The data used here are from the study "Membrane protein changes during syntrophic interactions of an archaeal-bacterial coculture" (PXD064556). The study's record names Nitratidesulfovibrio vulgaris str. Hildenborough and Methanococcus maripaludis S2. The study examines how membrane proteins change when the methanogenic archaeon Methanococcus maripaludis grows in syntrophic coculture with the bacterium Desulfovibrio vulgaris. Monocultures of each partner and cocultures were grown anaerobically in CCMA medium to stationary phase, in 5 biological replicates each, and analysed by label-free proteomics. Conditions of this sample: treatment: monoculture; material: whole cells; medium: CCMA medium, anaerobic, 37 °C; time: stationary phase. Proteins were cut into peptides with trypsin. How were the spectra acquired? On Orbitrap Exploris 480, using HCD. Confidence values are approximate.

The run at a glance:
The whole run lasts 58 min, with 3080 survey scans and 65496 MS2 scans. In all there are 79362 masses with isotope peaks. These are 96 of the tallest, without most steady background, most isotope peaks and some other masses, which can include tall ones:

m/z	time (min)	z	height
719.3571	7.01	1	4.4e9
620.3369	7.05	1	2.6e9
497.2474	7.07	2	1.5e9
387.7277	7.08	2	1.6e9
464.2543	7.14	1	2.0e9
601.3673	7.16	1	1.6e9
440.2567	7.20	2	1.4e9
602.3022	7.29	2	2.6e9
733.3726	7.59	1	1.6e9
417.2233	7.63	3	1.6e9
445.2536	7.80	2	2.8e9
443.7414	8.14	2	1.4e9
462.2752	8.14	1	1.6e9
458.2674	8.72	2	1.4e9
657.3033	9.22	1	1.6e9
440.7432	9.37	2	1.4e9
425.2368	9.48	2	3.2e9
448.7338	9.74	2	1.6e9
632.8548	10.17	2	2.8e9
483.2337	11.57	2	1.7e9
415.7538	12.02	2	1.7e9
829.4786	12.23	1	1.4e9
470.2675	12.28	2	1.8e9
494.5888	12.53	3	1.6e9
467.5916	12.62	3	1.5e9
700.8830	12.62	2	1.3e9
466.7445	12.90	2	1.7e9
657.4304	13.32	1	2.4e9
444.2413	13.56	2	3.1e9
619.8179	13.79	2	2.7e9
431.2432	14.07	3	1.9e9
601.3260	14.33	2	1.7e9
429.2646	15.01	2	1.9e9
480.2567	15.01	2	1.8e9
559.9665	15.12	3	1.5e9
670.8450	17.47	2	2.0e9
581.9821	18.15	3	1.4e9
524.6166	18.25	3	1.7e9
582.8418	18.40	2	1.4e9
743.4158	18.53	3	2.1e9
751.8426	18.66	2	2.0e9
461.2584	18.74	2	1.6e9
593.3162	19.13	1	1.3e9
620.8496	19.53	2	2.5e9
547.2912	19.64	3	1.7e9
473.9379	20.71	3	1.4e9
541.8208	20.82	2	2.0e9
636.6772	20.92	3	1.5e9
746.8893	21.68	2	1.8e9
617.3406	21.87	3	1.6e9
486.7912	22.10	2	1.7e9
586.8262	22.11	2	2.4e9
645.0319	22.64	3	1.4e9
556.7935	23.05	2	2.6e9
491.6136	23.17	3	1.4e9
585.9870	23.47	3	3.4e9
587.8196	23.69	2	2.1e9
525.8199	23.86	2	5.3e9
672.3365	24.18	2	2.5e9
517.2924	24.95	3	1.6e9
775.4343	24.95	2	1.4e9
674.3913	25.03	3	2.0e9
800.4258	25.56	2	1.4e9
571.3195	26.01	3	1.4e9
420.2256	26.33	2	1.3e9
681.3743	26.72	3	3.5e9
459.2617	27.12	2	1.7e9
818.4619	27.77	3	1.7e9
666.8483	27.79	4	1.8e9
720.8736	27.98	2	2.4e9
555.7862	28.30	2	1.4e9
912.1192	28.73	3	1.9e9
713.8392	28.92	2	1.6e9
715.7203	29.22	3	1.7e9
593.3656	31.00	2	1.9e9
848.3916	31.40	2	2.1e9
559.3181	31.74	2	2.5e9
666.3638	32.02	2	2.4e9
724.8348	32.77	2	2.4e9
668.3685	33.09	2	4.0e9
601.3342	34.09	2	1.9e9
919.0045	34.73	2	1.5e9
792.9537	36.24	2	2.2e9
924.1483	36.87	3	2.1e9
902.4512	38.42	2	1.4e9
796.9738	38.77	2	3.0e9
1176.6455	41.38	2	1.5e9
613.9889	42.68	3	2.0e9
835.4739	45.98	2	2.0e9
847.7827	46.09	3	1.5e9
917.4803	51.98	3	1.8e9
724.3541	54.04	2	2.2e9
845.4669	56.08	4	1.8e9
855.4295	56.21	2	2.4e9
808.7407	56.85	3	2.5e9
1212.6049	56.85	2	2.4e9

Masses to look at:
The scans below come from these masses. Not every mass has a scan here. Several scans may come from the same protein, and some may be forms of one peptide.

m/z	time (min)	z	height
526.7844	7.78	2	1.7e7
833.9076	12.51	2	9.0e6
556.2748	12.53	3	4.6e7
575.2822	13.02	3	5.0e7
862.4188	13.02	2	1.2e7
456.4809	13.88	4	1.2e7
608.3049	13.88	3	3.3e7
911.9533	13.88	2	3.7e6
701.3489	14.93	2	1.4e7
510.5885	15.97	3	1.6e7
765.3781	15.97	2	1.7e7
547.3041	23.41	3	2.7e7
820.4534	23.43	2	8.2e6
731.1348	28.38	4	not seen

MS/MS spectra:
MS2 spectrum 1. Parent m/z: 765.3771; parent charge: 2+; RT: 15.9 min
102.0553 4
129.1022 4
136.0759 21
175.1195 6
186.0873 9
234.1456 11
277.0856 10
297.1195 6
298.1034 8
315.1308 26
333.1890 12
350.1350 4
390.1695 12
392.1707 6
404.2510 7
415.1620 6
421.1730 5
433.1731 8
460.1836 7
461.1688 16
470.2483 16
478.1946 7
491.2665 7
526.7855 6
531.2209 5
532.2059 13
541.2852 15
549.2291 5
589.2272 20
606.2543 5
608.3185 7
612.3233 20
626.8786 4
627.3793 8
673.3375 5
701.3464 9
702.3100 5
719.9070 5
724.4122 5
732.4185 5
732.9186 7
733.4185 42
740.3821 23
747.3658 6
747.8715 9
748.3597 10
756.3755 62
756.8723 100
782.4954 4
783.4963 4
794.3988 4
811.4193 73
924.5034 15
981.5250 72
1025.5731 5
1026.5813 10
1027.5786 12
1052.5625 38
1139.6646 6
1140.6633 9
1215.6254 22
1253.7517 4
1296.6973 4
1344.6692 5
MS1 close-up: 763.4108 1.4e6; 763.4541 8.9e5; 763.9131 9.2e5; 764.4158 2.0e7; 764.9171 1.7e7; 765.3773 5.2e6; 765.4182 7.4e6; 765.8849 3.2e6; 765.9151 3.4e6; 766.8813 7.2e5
Interpreted peaks:
102.0553	imm E
136.0759	imm Y
175.1195	y1+
186.0873	b2+
297.1195	b3-H2O+
298.1034	b3-NH3+
315.1308	b3+
333.1890	y3+
350.1350	internal-GEY
421.1730	internal-GEYA
460.1836	b4-H2O+
461.1688	b4-NH3+
470.2483	y4+
478.1946	b4+
491.2665	y10++
526.7855	y11++
531.2209	b5-H2O+
532.2059	b5-NH3+
541.2852	y5+
549.2291	b5+
589.2272	b6-NH3+
606.2543	b6+
608.3185	y12++
612.3233	y6+
701.3464	y14++
702.3100	b7-NH3+
740.3821	y7+
756.3755	prec-H2O++
756.8723	prec-NH3++
794.3988	y8-NH3+
811.4193	y8+
924.5034	y9+
981.5250	y10+
1052.5625	y11+
1215.6254	y12+
1344.6692	y13+
Proposed peptide: QGEYAGIAQAAHSAR
Assignment confidence: 0.99

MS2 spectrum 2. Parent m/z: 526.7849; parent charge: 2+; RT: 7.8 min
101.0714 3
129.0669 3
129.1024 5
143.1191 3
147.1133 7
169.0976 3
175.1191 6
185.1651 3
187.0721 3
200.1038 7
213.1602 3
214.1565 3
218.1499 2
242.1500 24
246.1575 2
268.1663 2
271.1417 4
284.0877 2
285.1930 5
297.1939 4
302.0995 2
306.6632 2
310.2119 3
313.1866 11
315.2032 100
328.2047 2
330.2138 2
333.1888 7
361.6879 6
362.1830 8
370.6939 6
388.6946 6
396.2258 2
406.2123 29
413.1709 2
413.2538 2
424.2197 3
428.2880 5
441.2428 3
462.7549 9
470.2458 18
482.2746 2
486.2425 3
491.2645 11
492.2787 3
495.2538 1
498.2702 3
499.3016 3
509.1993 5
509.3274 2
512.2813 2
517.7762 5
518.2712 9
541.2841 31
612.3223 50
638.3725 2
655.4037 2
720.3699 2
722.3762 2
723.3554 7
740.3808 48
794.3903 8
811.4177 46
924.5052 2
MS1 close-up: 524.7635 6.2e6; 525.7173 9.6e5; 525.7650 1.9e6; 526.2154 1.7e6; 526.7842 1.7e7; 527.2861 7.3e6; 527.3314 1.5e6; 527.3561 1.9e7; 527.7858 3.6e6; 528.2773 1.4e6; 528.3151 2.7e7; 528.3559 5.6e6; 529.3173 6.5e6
Relative to scan 1, this peptide measures about 477.18 Da lighter. Shared peaks include that scan's y3+, y4+, y5+, y6+, y7+, y8+, y9+ and y10++. Shifted by that mass, divided by the ion's charge: scan 1's b6+ to 129.0669 (b2+ here), y14++ to 462.7549 (y9++ here).
Interpreted peaks:
101.0714	a2+
129.0669	b2+
175.1191	y1+
200.1038	internal-AQ
214.1565	a3+
242.1500	b3+
246.1575	y2+
271.1417	internal-AQA
285.1930	a4+
306.6632	y6++
313.1866	b4+
333.1888	y3+
361.6879	y7-H2O++
362.1830	y7-NH3++
370.6939	y7++
406.2123	y8++
413.2538	a5+
424.2197	b5-NH3+
441.2428	b5+
462.7549	y9++
470.2458	y4+
491.2645	y10++
495.2538	b6-NH3+
512.2813	b6+
517.7762	prec-H2O++
518.2712	prec-NH3++
541.2841	y5+
612.3223	y6+
722.3762	y7-H2O+
723.3554	y7-NH3+
740.3808	y7+
794.3903	y8-NH3+
811.4177	y8+
924.5052	y9+
Proposed peptide: AGIAQAAHSAR
Assignment confidence: 0.99

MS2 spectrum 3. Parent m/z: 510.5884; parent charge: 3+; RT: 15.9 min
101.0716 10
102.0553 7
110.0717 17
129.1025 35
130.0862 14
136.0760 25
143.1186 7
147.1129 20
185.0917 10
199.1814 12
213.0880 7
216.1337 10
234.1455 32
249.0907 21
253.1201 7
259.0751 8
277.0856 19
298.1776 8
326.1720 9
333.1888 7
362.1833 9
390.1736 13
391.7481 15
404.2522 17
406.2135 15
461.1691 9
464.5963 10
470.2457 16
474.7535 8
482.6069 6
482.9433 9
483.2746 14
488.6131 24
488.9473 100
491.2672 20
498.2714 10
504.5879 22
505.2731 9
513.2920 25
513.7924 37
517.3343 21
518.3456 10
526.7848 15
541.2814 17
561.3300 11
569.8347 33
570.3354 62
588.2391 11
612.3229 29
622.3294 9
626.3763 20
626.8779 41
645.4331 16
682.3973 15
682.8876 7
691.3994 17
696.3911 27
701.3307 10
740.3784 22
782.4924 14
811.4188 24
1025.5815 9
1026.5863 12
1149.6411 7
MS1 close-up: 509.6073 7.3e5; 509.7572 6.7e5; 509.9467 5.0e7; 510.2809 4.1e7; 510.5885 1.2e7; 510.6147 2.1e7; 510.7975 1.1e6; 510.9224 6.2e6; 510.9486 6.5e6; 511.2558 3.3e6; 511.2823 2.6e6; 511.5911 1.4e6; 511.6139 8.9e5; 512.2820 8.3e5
The same neutral mass as scan 1, in a different charge state and at about the same time. The peaks in common include that scan's y3+, y4+, y5+, y6+, y7+, y8+, y10++ and y11++.
Interpreted peaks:
101.0716	a1+
102.0553	imm E
110.0717	imm H
136.0760	imm Y
333.1888	y3+
362.1833	y7-NH3++
406.2135	y8++
461.1691	b4-NH3+
470.2457	y4+
491.2672	y10++
504.5879	prec-H2O+++
526.7848	y11++
541.2814	y5+
588.2391	b6-H2O+
612.3229	y6+
701.3307	b7-H2O+
740.3784	y7+
811.4188	y8+
Proposed peptide: QGEYAGIAQAAHSAR
Assignment confidence: 0.99

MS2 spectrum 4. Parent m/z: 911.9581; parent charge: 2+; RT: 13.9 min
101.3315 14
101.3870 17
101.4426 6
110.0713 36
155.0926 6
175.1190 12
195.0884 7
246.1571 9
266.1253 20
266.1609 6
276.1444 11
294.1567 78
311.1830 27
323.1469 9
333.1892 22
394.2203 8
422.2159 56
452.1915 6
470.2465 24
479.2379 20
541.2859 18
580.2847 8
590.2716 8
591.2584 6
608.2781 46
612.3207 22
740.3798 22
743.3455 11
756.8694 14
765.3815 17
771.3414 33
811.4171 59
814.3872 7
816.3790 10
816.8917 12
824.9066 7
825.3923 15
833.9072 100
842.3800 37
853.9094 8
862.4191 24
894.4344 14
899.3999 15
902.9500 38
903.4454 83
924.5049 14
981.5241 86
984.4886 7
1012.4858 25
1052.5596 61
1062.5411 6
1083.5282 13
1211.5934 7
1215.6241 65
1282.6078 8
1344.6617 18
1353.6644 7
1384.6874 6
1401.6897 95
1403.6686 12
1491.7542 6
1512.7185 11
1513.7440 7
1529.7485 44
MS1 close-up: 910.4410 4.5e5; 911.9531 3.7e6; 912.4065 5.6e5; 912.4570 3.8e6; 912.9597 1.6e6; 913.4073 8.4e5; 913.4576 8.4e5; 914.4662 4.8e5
Against scan 3, the neutral mass is about 293.16 Da heavier. Shared peaks include that scan's y3+, y4+, y5+, y6+, y7+ and y8+.
Interpreted peaks:
110.0713	imm H
175.1190	y1+
195.0884	internal-GH
246.1571	y2+
266.1253	internal-HQ
266.1609	a3+
276.1444	b3-H2O+
294.1567	b3+
323.1469	internal-GHQ
333.1892	y3+
394.2203	a4+
422.2159	b4+
452.1915	internal-HQGE
470.2465	y4+
479.2379	b5+
541.2859	y5+
580.2847	a6+
590.2716	b6-H2O+
591.2584	b6-NH3+
608.2781	b6+
612.3207	y6+
740.3798	y7+
743.3455	a7+
756.8694	y15-NH3++
765.3815	y15++
771.3414	b7+
811.4171	y8+
814.3872	a8+
816.3790	b17-NH3++
825.3923	y16-NH3++
833.9072	y16++
842.3800	b8+
853.9094	y17-NH3++
862.4191	y17++
899.3999	b9+
902.9500	prec-H2O++
903.4454	prec-NH3++
924.5049	y9+
981.5241	y10+
984.4886	a10+
1012.4858	b10+
1052.5596	y11+
1083.5282	b11+
1211.5934	b12+
1215.6241	y12+
1282.6078	b13+
1344.6617	y13+
1353.6644	b14+
1401.6897	y14+
1512.7185	y15-NH3+
1529.7485	y15+
Proposed peptide: VGHQGEYAGIAQAAHSAR
Assignment confidence: 0.99

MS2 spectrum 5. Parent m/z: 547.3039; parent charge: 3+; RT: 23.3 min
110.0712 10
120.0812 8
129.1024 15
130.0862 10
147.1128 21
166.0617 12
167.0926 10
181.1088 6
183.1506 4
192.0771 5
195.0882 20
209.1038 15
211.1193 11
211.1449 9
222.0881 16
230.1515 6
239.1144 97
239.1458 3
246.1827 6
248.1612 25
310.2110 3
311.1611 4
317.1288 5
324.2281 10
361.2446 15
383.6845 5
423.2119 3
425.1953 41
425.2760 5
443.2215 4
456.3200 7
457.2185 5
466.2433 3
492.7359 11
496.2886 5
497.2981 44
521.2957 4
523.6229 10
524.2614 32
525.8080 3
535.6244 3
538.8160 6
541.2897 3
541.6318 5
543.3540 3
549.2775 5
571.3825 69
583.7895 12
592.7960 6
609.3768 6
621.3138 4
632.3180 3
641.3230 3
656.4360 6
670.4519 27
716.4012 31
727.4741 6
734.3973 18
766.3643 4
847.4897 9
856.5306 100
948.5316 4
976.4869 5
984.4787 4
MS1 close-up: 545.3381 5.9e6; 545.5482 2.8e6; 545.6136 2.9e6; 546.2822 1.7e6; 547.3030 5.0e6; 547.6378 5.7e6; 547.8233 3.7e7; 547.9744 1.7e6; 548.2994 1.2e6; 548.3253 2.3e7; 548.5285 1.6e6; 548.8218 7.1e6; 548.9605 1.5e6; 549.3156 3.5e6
Interpreted peaks:
110.0712	imm H
120.0812	imm F
129.1024	y1-H2O+
130.0862	y1-NH3+
147.1128	y1+
181.1088	a2+
209.1038	b2+
246.1827	y2+
310.2110	internal-PLV
383.6845	b8++
456.3200	y4+
457.2185	b9++
492.7359	b10++
523.6229	y15+++
541.6318	prec-NH3+++
543.3540	y5+
549.2775	b11++
583.7895	b12-H2O++
592.7960	b12++
632.3180	b13-H2O++
641.3230	b13++
656.4360	y6+
716.4012	y14++
727.4741	y7+
766.3643	b8+
856.5306	y8-H2O+
984.4787	b10+
Proposed peptide: AHSARGDAFALSPLVK
Assignment confidence: 0.99

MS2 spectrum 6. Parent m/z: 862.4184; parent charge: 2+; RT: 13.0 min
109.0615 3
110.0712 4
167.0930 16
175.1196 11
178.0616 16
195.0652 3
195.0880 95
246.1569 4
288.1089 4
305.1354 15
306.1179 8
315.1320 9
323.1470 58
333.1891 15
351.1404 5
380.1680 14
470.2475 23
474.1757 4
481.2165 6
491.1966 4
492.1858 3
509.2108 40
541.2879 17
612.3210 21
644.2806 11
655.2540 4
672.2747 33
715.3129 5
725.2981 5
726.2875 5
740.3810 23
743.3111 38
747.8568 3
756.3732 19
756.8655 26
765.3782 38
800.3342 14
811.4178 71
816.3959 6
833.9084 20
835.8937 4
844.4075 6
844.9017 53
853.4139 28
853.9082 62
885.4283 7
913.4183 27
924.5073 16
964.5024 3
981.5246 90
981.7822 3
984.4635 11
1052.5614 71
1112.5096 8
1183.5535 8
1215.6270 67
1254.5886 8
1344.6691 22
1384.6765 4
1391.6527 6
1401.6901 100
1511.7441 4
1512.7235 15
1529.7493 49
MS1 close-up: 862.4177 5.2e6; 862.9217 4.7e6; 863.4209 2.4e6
Against scan 4, this peptide measures about 99.08 Da lighter. The peaks in common include that scan's y10+, y11+, y12+, y13+, y14+, y15+, y15++ and y16++. Moved by the same mass: that scan's b5+ to 380.1680 (b4+ here), b6+ to 509.2108 (b5+ here), b7+ to 672.2747 (b6+ here), b8+ to 743.3111 (b7+ here), b9+ to 800.3342 (b8+ here).
Interpreted peaks:
110.0712	imm H
167.0930	a2+
175.1196	y1+
195.0880	b2+
246.1569	y2+
305.1354	b3-H2O+
306.1179	b3-NH3+
315.1320	internal-QGE
323.1470	b3+
333.1891	y3+
380.1680	b4+
470.2475	y4+
481.2165	a5+
491.1966	b5-H2O+
492.1858	b5-NH3+
509.2108	b5+
541.2879	y5+
612.3210	y6+
644.2806	a6+
655.2540	b6-NH3+
672.2747	b6+
715.3129	a7+
725.2981	b7-H2O+
726.2875	b7-NH3+
740.3810	y7+
743.3111	b7+
756.3732	y15-H2O++
756.8655	y15-NH3++
765.3782	y15++
800.3342	b8+
811.4178	y8+
833.9084	y16++
853.4139	prec-H2O++
853.9082	prec-NH3++
885.4283	a9+
913.4183	b9+
924.5073	y9+
964.5024	y10-NH3+
981.5246	y10+
984.4635	b10+
1052.5614	y11+
1112.5096	b11+
1183.5535	b12+
1215.6270	y12+
1254.5886	b13+
1344.6691	y13+
1391.6527	b14+
1401.6901	y14+
1511.7441	y15-H2O+
1512.7235	y15-NH3+
1529.7493	y15+
Proposed peptide: GHQGEYAGIAQAAHSAR
Assignment confidence: 0.99

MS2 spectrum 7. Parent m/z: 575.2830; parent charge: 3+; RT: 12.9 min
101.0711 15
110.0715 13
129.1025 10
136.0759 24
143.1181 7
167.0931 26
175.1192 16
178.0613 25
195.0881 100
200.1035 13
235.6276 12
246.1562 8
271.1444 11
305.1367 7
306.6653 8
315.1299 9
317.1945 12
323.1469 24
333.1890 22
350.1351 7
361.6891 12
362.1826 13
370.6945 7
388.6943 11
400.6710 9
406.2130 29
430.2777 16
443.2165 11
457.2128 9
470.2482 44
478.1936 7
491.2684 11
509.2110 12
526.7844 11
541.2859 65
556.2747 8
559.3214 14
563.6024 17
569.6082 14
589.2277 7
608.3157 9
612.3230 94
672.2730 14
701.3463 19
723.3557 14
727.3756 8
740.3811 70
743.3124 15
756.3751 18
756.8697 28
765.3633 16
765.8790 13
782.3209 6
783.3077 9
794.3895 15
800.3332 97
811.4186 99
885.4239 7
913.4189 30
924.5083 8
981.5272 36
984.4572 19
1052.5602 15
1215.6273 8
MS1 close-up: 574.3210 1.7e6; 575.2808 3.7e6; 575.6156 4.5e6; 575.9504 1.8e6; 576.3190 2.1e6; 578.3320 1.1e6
Same neutral mass as scan 6, in a different charge state and at about the same time. The peaks in common include that scan's y5+, y6+, y7+, y8+, y9+, y10+, y11+ and y12+.
Interpreted peaks:
101.0711	imm Q
110.0715	imm H
136.0759	imm Y
167.0931	a2+
175.1192	y1+
195.0881	b2+
200.1035	internal-AQ
235.6276	y4++
246.1562	y2+
271.1444	y5++
305.1367	b3-H2O+
306.6653	y6++
315.1299	internal-QGE
323.1469	b3+
333.1890	y3+
350.1351	internal-GEY
361.6891	y7-H2O++
362.1826	y7-NH3++
370.6945	y7++
400.6710	b8++
406.2130	y8++
457.2128	b9++
470.2482	y4+
478.1936	internal-QGEY
491.2684	y10++
509.2110	b5+
526.7844	y11++
541.2859	y5+
556.2747	y16+++
569.6082	prec-NH3+++
608.3157	y12++
612.3230	y6+
672.2730	b6+
701.3463	y14++
723.3557	y7-NH3+
740.3811	y7+
743.3124	b7+
756.3751	y15-H2O++
756.8697	y15-NH3++
782.3209	b8-H2O+
783.3077	b8-NH3+
794.3895	y8-NH3+
800.3332	b8+
811.4186	y8+
885.4239	a9+
913.4189	b9+
924.5083	y9+
981.5272	y10+
984.4572	b10+
1052.5602	y11+
1215.6273	y12+
Proposed peptide: GHQGEYAGIAQAAHSAR
Assignment confidence: 0.99

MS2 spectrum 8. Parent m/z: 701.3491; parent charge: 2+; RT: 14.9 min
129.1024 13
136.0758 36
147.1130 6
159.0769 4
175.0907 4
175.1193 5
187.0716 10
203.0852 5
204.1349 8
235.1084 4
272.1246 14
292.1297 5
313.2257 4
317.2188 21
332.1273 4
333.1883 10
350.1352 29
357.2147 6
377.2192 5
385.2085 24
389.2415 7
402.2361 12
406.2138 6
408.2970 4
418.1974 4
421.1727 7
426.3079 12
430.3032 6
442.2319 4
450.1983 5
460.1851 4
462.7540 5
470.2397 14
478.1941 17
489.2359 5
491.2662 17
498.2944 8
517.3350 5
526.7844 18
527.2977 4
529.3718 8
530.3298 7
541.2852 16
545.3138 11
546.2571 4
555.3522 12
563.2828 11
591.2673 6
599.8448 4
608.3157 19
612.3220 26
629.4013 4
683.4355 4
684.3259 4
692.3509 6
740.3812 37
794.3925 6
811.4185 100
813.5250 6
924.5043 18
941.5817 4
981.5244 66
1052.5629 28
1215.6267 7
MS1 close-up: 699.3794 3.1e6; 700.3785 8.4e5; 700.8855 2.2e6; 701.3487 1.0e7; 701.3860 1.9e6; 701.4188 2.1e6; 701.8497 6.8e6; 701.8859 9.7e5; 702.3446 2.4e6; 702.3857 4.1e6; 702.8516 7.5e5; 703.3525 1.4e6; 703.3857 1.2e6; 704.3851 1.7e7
Relative to scan 1, this peptide measures about 128.06 Da lighter. Shared peaks include that scan's y8+, y9+, y10+, y10++, y11+, y11++, y12+ and y12++. Shifted by that mass: scan 1's b3+ to 187.0716 (b2+ here), b4+ to 350.1352 (b3+ here), b5+ to 421.1727 (b4+ here), b6+ to 478.1941 (b5+ here).
Interpreted peaks:
136.0758	imm Y
159.0769	a2+
175.1193	y1+
187.0716	b2+
235.1084	internal-YA
292.1297	internal-YAG
332.1273	b3-H2O+
333.1883	y3+
350.1352	b3+
406.2138	y8++
421.1727	b4+
450.1983	a5+
460.1851	b5-H2O+
462.7540	y9++
478.1941	b5+
491.2662	y10++
526.7844	y11++
541.2852	y5+
608.3157	y12++
612.3220	y6+
740.3812	y7+
794.3925	y8-NH3+
811.4185	y8+
924.5043	y9+
981.5244	y10+
1052.5629	y11+
1215.6267	y12+
Proposed peptide: GEYAGIAQAAHSAR
Assignment confidence: 0.99

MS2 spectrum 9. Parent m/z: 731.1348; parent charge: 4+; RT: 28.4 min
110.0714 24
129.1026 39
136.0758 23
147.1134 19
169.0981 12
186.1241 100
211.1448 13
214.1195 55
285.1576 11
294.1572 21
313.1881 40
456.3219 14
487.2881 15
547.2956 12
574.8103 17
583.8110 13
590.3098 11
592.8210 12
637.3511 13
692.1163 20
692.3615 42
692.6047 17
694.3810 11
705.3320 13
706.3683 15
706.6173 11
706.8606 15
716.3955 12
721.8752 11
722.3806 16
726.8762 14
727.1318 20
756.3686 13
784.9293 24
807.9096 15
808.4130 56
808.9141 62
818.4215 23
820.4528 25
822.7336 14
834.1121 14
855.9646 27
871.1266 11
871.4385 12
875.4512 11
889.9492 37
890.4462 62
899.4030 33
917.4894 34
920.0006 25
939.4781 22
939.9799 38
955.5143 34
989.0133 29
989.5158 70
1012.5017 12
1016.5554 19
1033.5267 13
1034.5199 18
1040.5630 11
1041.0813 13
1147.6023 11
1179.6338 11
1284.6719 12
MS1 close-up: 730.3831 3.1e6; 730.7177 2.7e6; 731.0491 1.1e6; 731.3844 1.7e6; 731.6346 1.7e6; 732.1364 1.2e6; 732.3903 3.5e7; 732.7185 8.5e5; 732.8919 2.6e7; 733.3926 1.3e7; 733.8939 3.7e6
Relative to scan 4, this peptide measures about 1098.61 Da heavier. Recurring here: scan 4's b3+, b9+ and b10+.
Interpreted peaks:
110.0714	imm H
129.1026	a2+
136.0758	imm Y
147.1134	y1+
294.1572	b3+
313.1881	internal-IAQ
456.3219	y4+
547.2956	y16+++
637.3511	y19+++
706.3683	y28++++
706.6173	y28++++ M+1
716.3955	y14++
726.8762	prec-NH3++++
727.1318	prec-NH3++++ M+1
784.9293	y15++
820.4528	y16++
822.7336	b25+++
834.1121	y25+++
855.9646	y17++
899.4030	b9+
920.0006	y18++
955.5143	y19++
1012.5017	b10+
1040.5630	y21++
Proposed peptide: VGHQGEYAGIAQAAHSARGDAFALSPLVK
Assignment confidence: 0.90

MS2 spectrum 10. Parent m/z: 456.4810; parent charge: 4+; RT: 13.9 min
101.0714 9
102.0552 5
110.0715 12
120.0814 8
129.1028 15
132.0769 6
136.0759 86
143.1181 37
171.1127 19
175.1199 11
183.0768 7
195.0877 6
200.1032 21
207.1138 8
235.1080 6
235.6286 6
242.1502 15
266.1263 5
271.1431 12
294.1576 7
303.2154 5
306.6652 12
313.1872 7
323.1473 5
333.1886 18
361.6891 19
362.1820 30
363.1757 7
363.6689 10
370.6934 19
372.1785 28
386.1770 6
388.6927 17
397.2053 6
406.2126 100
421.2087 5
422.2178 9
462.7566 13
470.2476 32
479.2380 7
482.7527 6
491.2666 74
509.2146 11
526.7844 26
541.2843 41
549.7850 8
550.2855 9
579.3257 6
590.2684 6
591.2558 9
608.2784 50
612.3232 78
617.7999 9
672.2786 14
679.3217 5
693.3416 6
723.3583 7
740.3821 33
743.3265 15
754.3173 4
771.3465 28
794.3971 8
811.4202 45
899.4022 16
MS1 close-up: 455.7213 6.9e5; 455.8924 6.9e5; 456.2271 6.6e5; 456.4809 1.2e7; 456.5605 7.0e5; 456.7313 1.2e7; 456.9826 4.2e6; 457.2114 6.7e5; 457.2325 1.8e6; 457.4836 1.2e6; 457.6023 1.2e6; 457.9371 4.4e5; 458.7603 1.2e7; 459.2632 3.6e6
The same neutral mass as scan 4, at another charge and at about the same time. The peaks in common include that scan's b9+, y1+, y3+, y4+, y5+, y6+, y7+ and y8+.
Interpreted peaks:
101.0714	imm Q
102.0552	imm E
110.0715	imm H
129.1028	a2+
136.0759	imm Y
143.1181	internal-GI-CO
171.1127	internal-GI
175.1199	y1+
195.0877	internal-GH
200.1032	internal-AQ
207.1138	internal-YA-CO
235.1080	internal-YA
235.6286	y4++
242.1502	internal-AGI
266.1263	internal-HQ
271.1431	y5++
294.1576	b3+
306.6652	y6++
313.1872	internal-IAQ
323.1473	internal-GHQ
333.1886	y3+
361.6891	y7-H2O++
362.1820	y7-NH3++
370.6934	y7++
386.1770	b7++
397.2053	y8-H2O++
406.2126	y8++
422.2178	b4+
462.7566	y9++
470.2476	y4+
479.2380	b5+
482.7527	y10-NH3++
491.2666	y10++
526.7844	y11++
541.2843	y5+
590.2684	b6-H2O+
591.2558	b6-NH3+
608.2784	b6+
612.3232	y6+
723.3583	y7-NH3+
740.3821	y7+
754.3173	b7-NH3+
771.3465	b7+
794.3971	y8-NH3+
811.4202	y8+
899.4022	b9+
Proposed peptide: VGHQGEYAGIAQAAHSAR
Assignment confidence: 0.99

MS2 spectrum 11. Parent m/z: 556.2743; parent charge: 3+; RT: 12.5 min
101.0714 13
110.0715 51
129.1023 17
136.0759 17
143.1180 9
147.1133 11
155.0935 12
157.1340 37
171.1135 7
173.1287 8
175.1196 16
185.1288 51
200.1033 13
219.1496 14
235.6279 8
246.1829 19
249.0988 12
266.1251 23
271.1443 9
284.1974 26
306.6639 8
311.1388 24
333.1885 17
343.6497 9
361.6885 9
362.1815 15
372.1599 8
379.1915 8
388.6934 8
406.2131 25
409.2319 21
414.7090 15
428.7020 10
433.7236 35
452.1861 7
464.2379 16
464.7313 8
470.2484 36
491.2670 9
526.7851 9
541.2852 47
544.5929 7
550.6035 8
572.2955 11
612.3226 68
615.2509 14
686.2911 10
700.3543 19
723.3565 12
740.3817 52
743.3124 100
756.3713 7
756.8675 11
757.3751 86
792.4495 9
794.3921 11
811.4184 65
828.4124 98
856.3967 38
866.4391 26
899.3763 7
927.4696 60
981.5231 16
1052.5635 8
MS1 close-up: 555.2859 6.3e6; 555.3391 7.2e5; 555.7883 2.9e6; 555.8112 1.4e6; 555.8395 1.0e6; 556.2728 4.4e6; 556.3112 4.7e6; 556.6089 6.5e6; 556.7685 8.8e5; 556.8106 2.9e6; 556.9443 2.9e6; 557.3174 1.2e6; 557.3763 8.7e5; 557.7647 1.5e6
Compared with scan 6, the neutral mass is about 57.02 Da lighter. Shared peaks include scan 6's y3+, y4+, y5+, y6+, y7+, y8+, y10+ and y11+. Shifted by that mass: that scan's b3+ to 266.1251 (b2+ here), b5+ to 452.1861 (b4+ here), b6+ to 615.2509 (b5+ here), b7+ to 686.2911 (b6+ here), b8+ to 743.3124 (b7+ here).
Interpreted peaks:
101.0714	imm Q
110.0715	imm H
136.0759	imm Y
143.1180	internal-GI-CO
157.1340	internal-IA-CO
171.1135	internal-GI
175.1196	y1+
185.1288	internal-IA
200.1033	internal-AQ
235.6279	y4++
249.0988	b2-NH3+
266.1251	b2+
271.1443	y5++
306.6639	y6++
333.1885	y3+
343.6497	b6++
361.6885	y7-H2O++
362.1815	y7-NH3++
372.1599	b7++
406.2131	y8++
428.7020	b8++
452.1861	b4+
470.2484	y4+
491.2670	y10++
526.7851	y11++
541.2852	y5+
550.6035	prec-NH3+++
612.3226	y6+
615.2509	b5+
686.2911	b6+
723.3565	y7-NH3+
740.3817	y7+
743.3124	b7+
756.3713	y15-H2O++
756.8675	y15-NH3++
794.3921	y8-NH3+
811.4184	y8+
856.3967	b8+
981.5231	y10+
1052.5635	y11+
Proposed peptide: HQGEYAGIAQAAHSAR
Assignment confidence: 0.99

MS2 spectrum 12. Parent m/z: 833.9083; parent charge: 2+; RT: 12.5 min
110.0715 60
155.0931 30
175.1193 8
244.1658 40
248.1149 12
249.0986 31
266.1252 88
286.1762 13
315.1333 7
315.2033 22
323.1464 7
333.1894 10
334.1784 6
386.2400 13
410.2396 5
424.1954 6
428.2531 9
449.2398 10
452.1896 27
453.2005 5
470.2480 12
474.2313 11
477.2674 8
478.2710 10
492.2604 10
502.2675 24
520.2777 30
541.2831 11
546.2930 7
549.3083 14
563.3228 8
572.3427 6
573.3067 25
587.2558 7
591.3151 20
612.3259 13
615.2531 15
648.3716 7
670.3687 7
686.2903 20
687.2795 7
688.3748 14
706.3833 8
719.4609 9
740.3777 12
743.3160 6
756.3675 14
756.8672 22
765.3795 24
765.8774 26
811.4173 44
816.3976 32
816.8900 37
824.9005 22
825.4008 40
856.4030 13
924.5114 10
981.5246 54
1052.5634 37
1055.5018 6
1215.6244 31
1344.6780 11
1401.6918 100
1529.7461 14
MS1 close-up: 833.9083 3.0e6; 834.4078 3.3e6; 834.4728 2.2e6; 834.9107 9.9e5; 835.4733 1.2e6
The same neutral mass as scan 11, in a different charge state and at about the same time. Shared peaks include scan 11's y3+, y4+, y5+, y6+, y7+, y8+, y10+ and y11+.
Interpreted peaks:
110.0715	imm H
175.1193	y1+
248.1149	b2-H2O+
249.0986	b2-NH3+
266.1252	b2+
315.1333	internal-QGE
323.1464	b3+
333.1894	y3+
424.1954	a4+
452.1896	b4+
470.2480	y4+
541.2831	y5+
587.2558	a5+
612.3259	y6+
615.2531	b5+
686.2903	b6+
740.3777	y7+
743.3160	b7+
756.3675	y15-H2O++
756.8672	y15-NH3++
765.3795	y15++
765.8774	y15++ M+1
811.4173	y8+
824.9005	prec-H2O++
825.4008	prec-NH3++
856.4030	b8+
924.5114	y9+
981.5246	y10+
1052.5634	y11+
1055.5018	b10+
1215.6244	y12+
1344.6780	y13+
1401.6918	y14+
1529.7461	y15+
Proposed peptide: HQGEYAGIAQAAHSAR
Assignment confidence: 0.99

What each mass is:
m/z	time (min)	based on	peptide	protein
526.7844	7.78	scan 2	AGIAQAAHSAR	mcrA
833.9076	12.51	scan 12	HQGEYAGIAQAAHSAR	mcrA
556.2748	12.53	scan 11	HQGEYAGIAQAAHSAR	mcrA
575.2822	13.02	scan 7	GHQGEYAGIAQAAHSAR	mcrA
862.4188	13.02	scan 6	GHQGEYAGIAQAAHSAR	mcrA
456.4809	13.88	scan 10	VGHQGEYAGIAQAAHSAR	mcrA
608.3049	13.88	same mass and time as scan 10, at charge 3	VGHQGEYAGIAQAAHSAR	mcrA
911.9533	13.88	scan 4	VGHQGEYAGIAQAAHSAR	mcrA
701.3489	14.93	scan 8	GEYAGIAQAAHSAR	mcrA
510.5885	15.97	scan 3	QGEYAGIAQAAHSAR	mcrA
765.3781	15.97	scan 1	QGEYAGIAQAAHSAR	mcrA
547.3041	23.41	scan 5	AHSARGDAFALSPLVK	mcrA
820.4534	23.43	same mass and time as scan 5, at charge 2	AHSARGDAFALSPLVK	mcrA
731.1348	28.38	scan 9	VGHQGEYAGIAQAAHSARGDAFALSPLVK	mcrA

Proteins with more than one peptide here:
- Scans 1, 2, 3, 4, 5, 6, 7, 8, 9, 10, 11 and 12: 8 peptides of Methyl-coenzyme M reductase subunit alpha (mcrA, Q6LWZ5). These scans cover residues 485-513 of its 553 residues.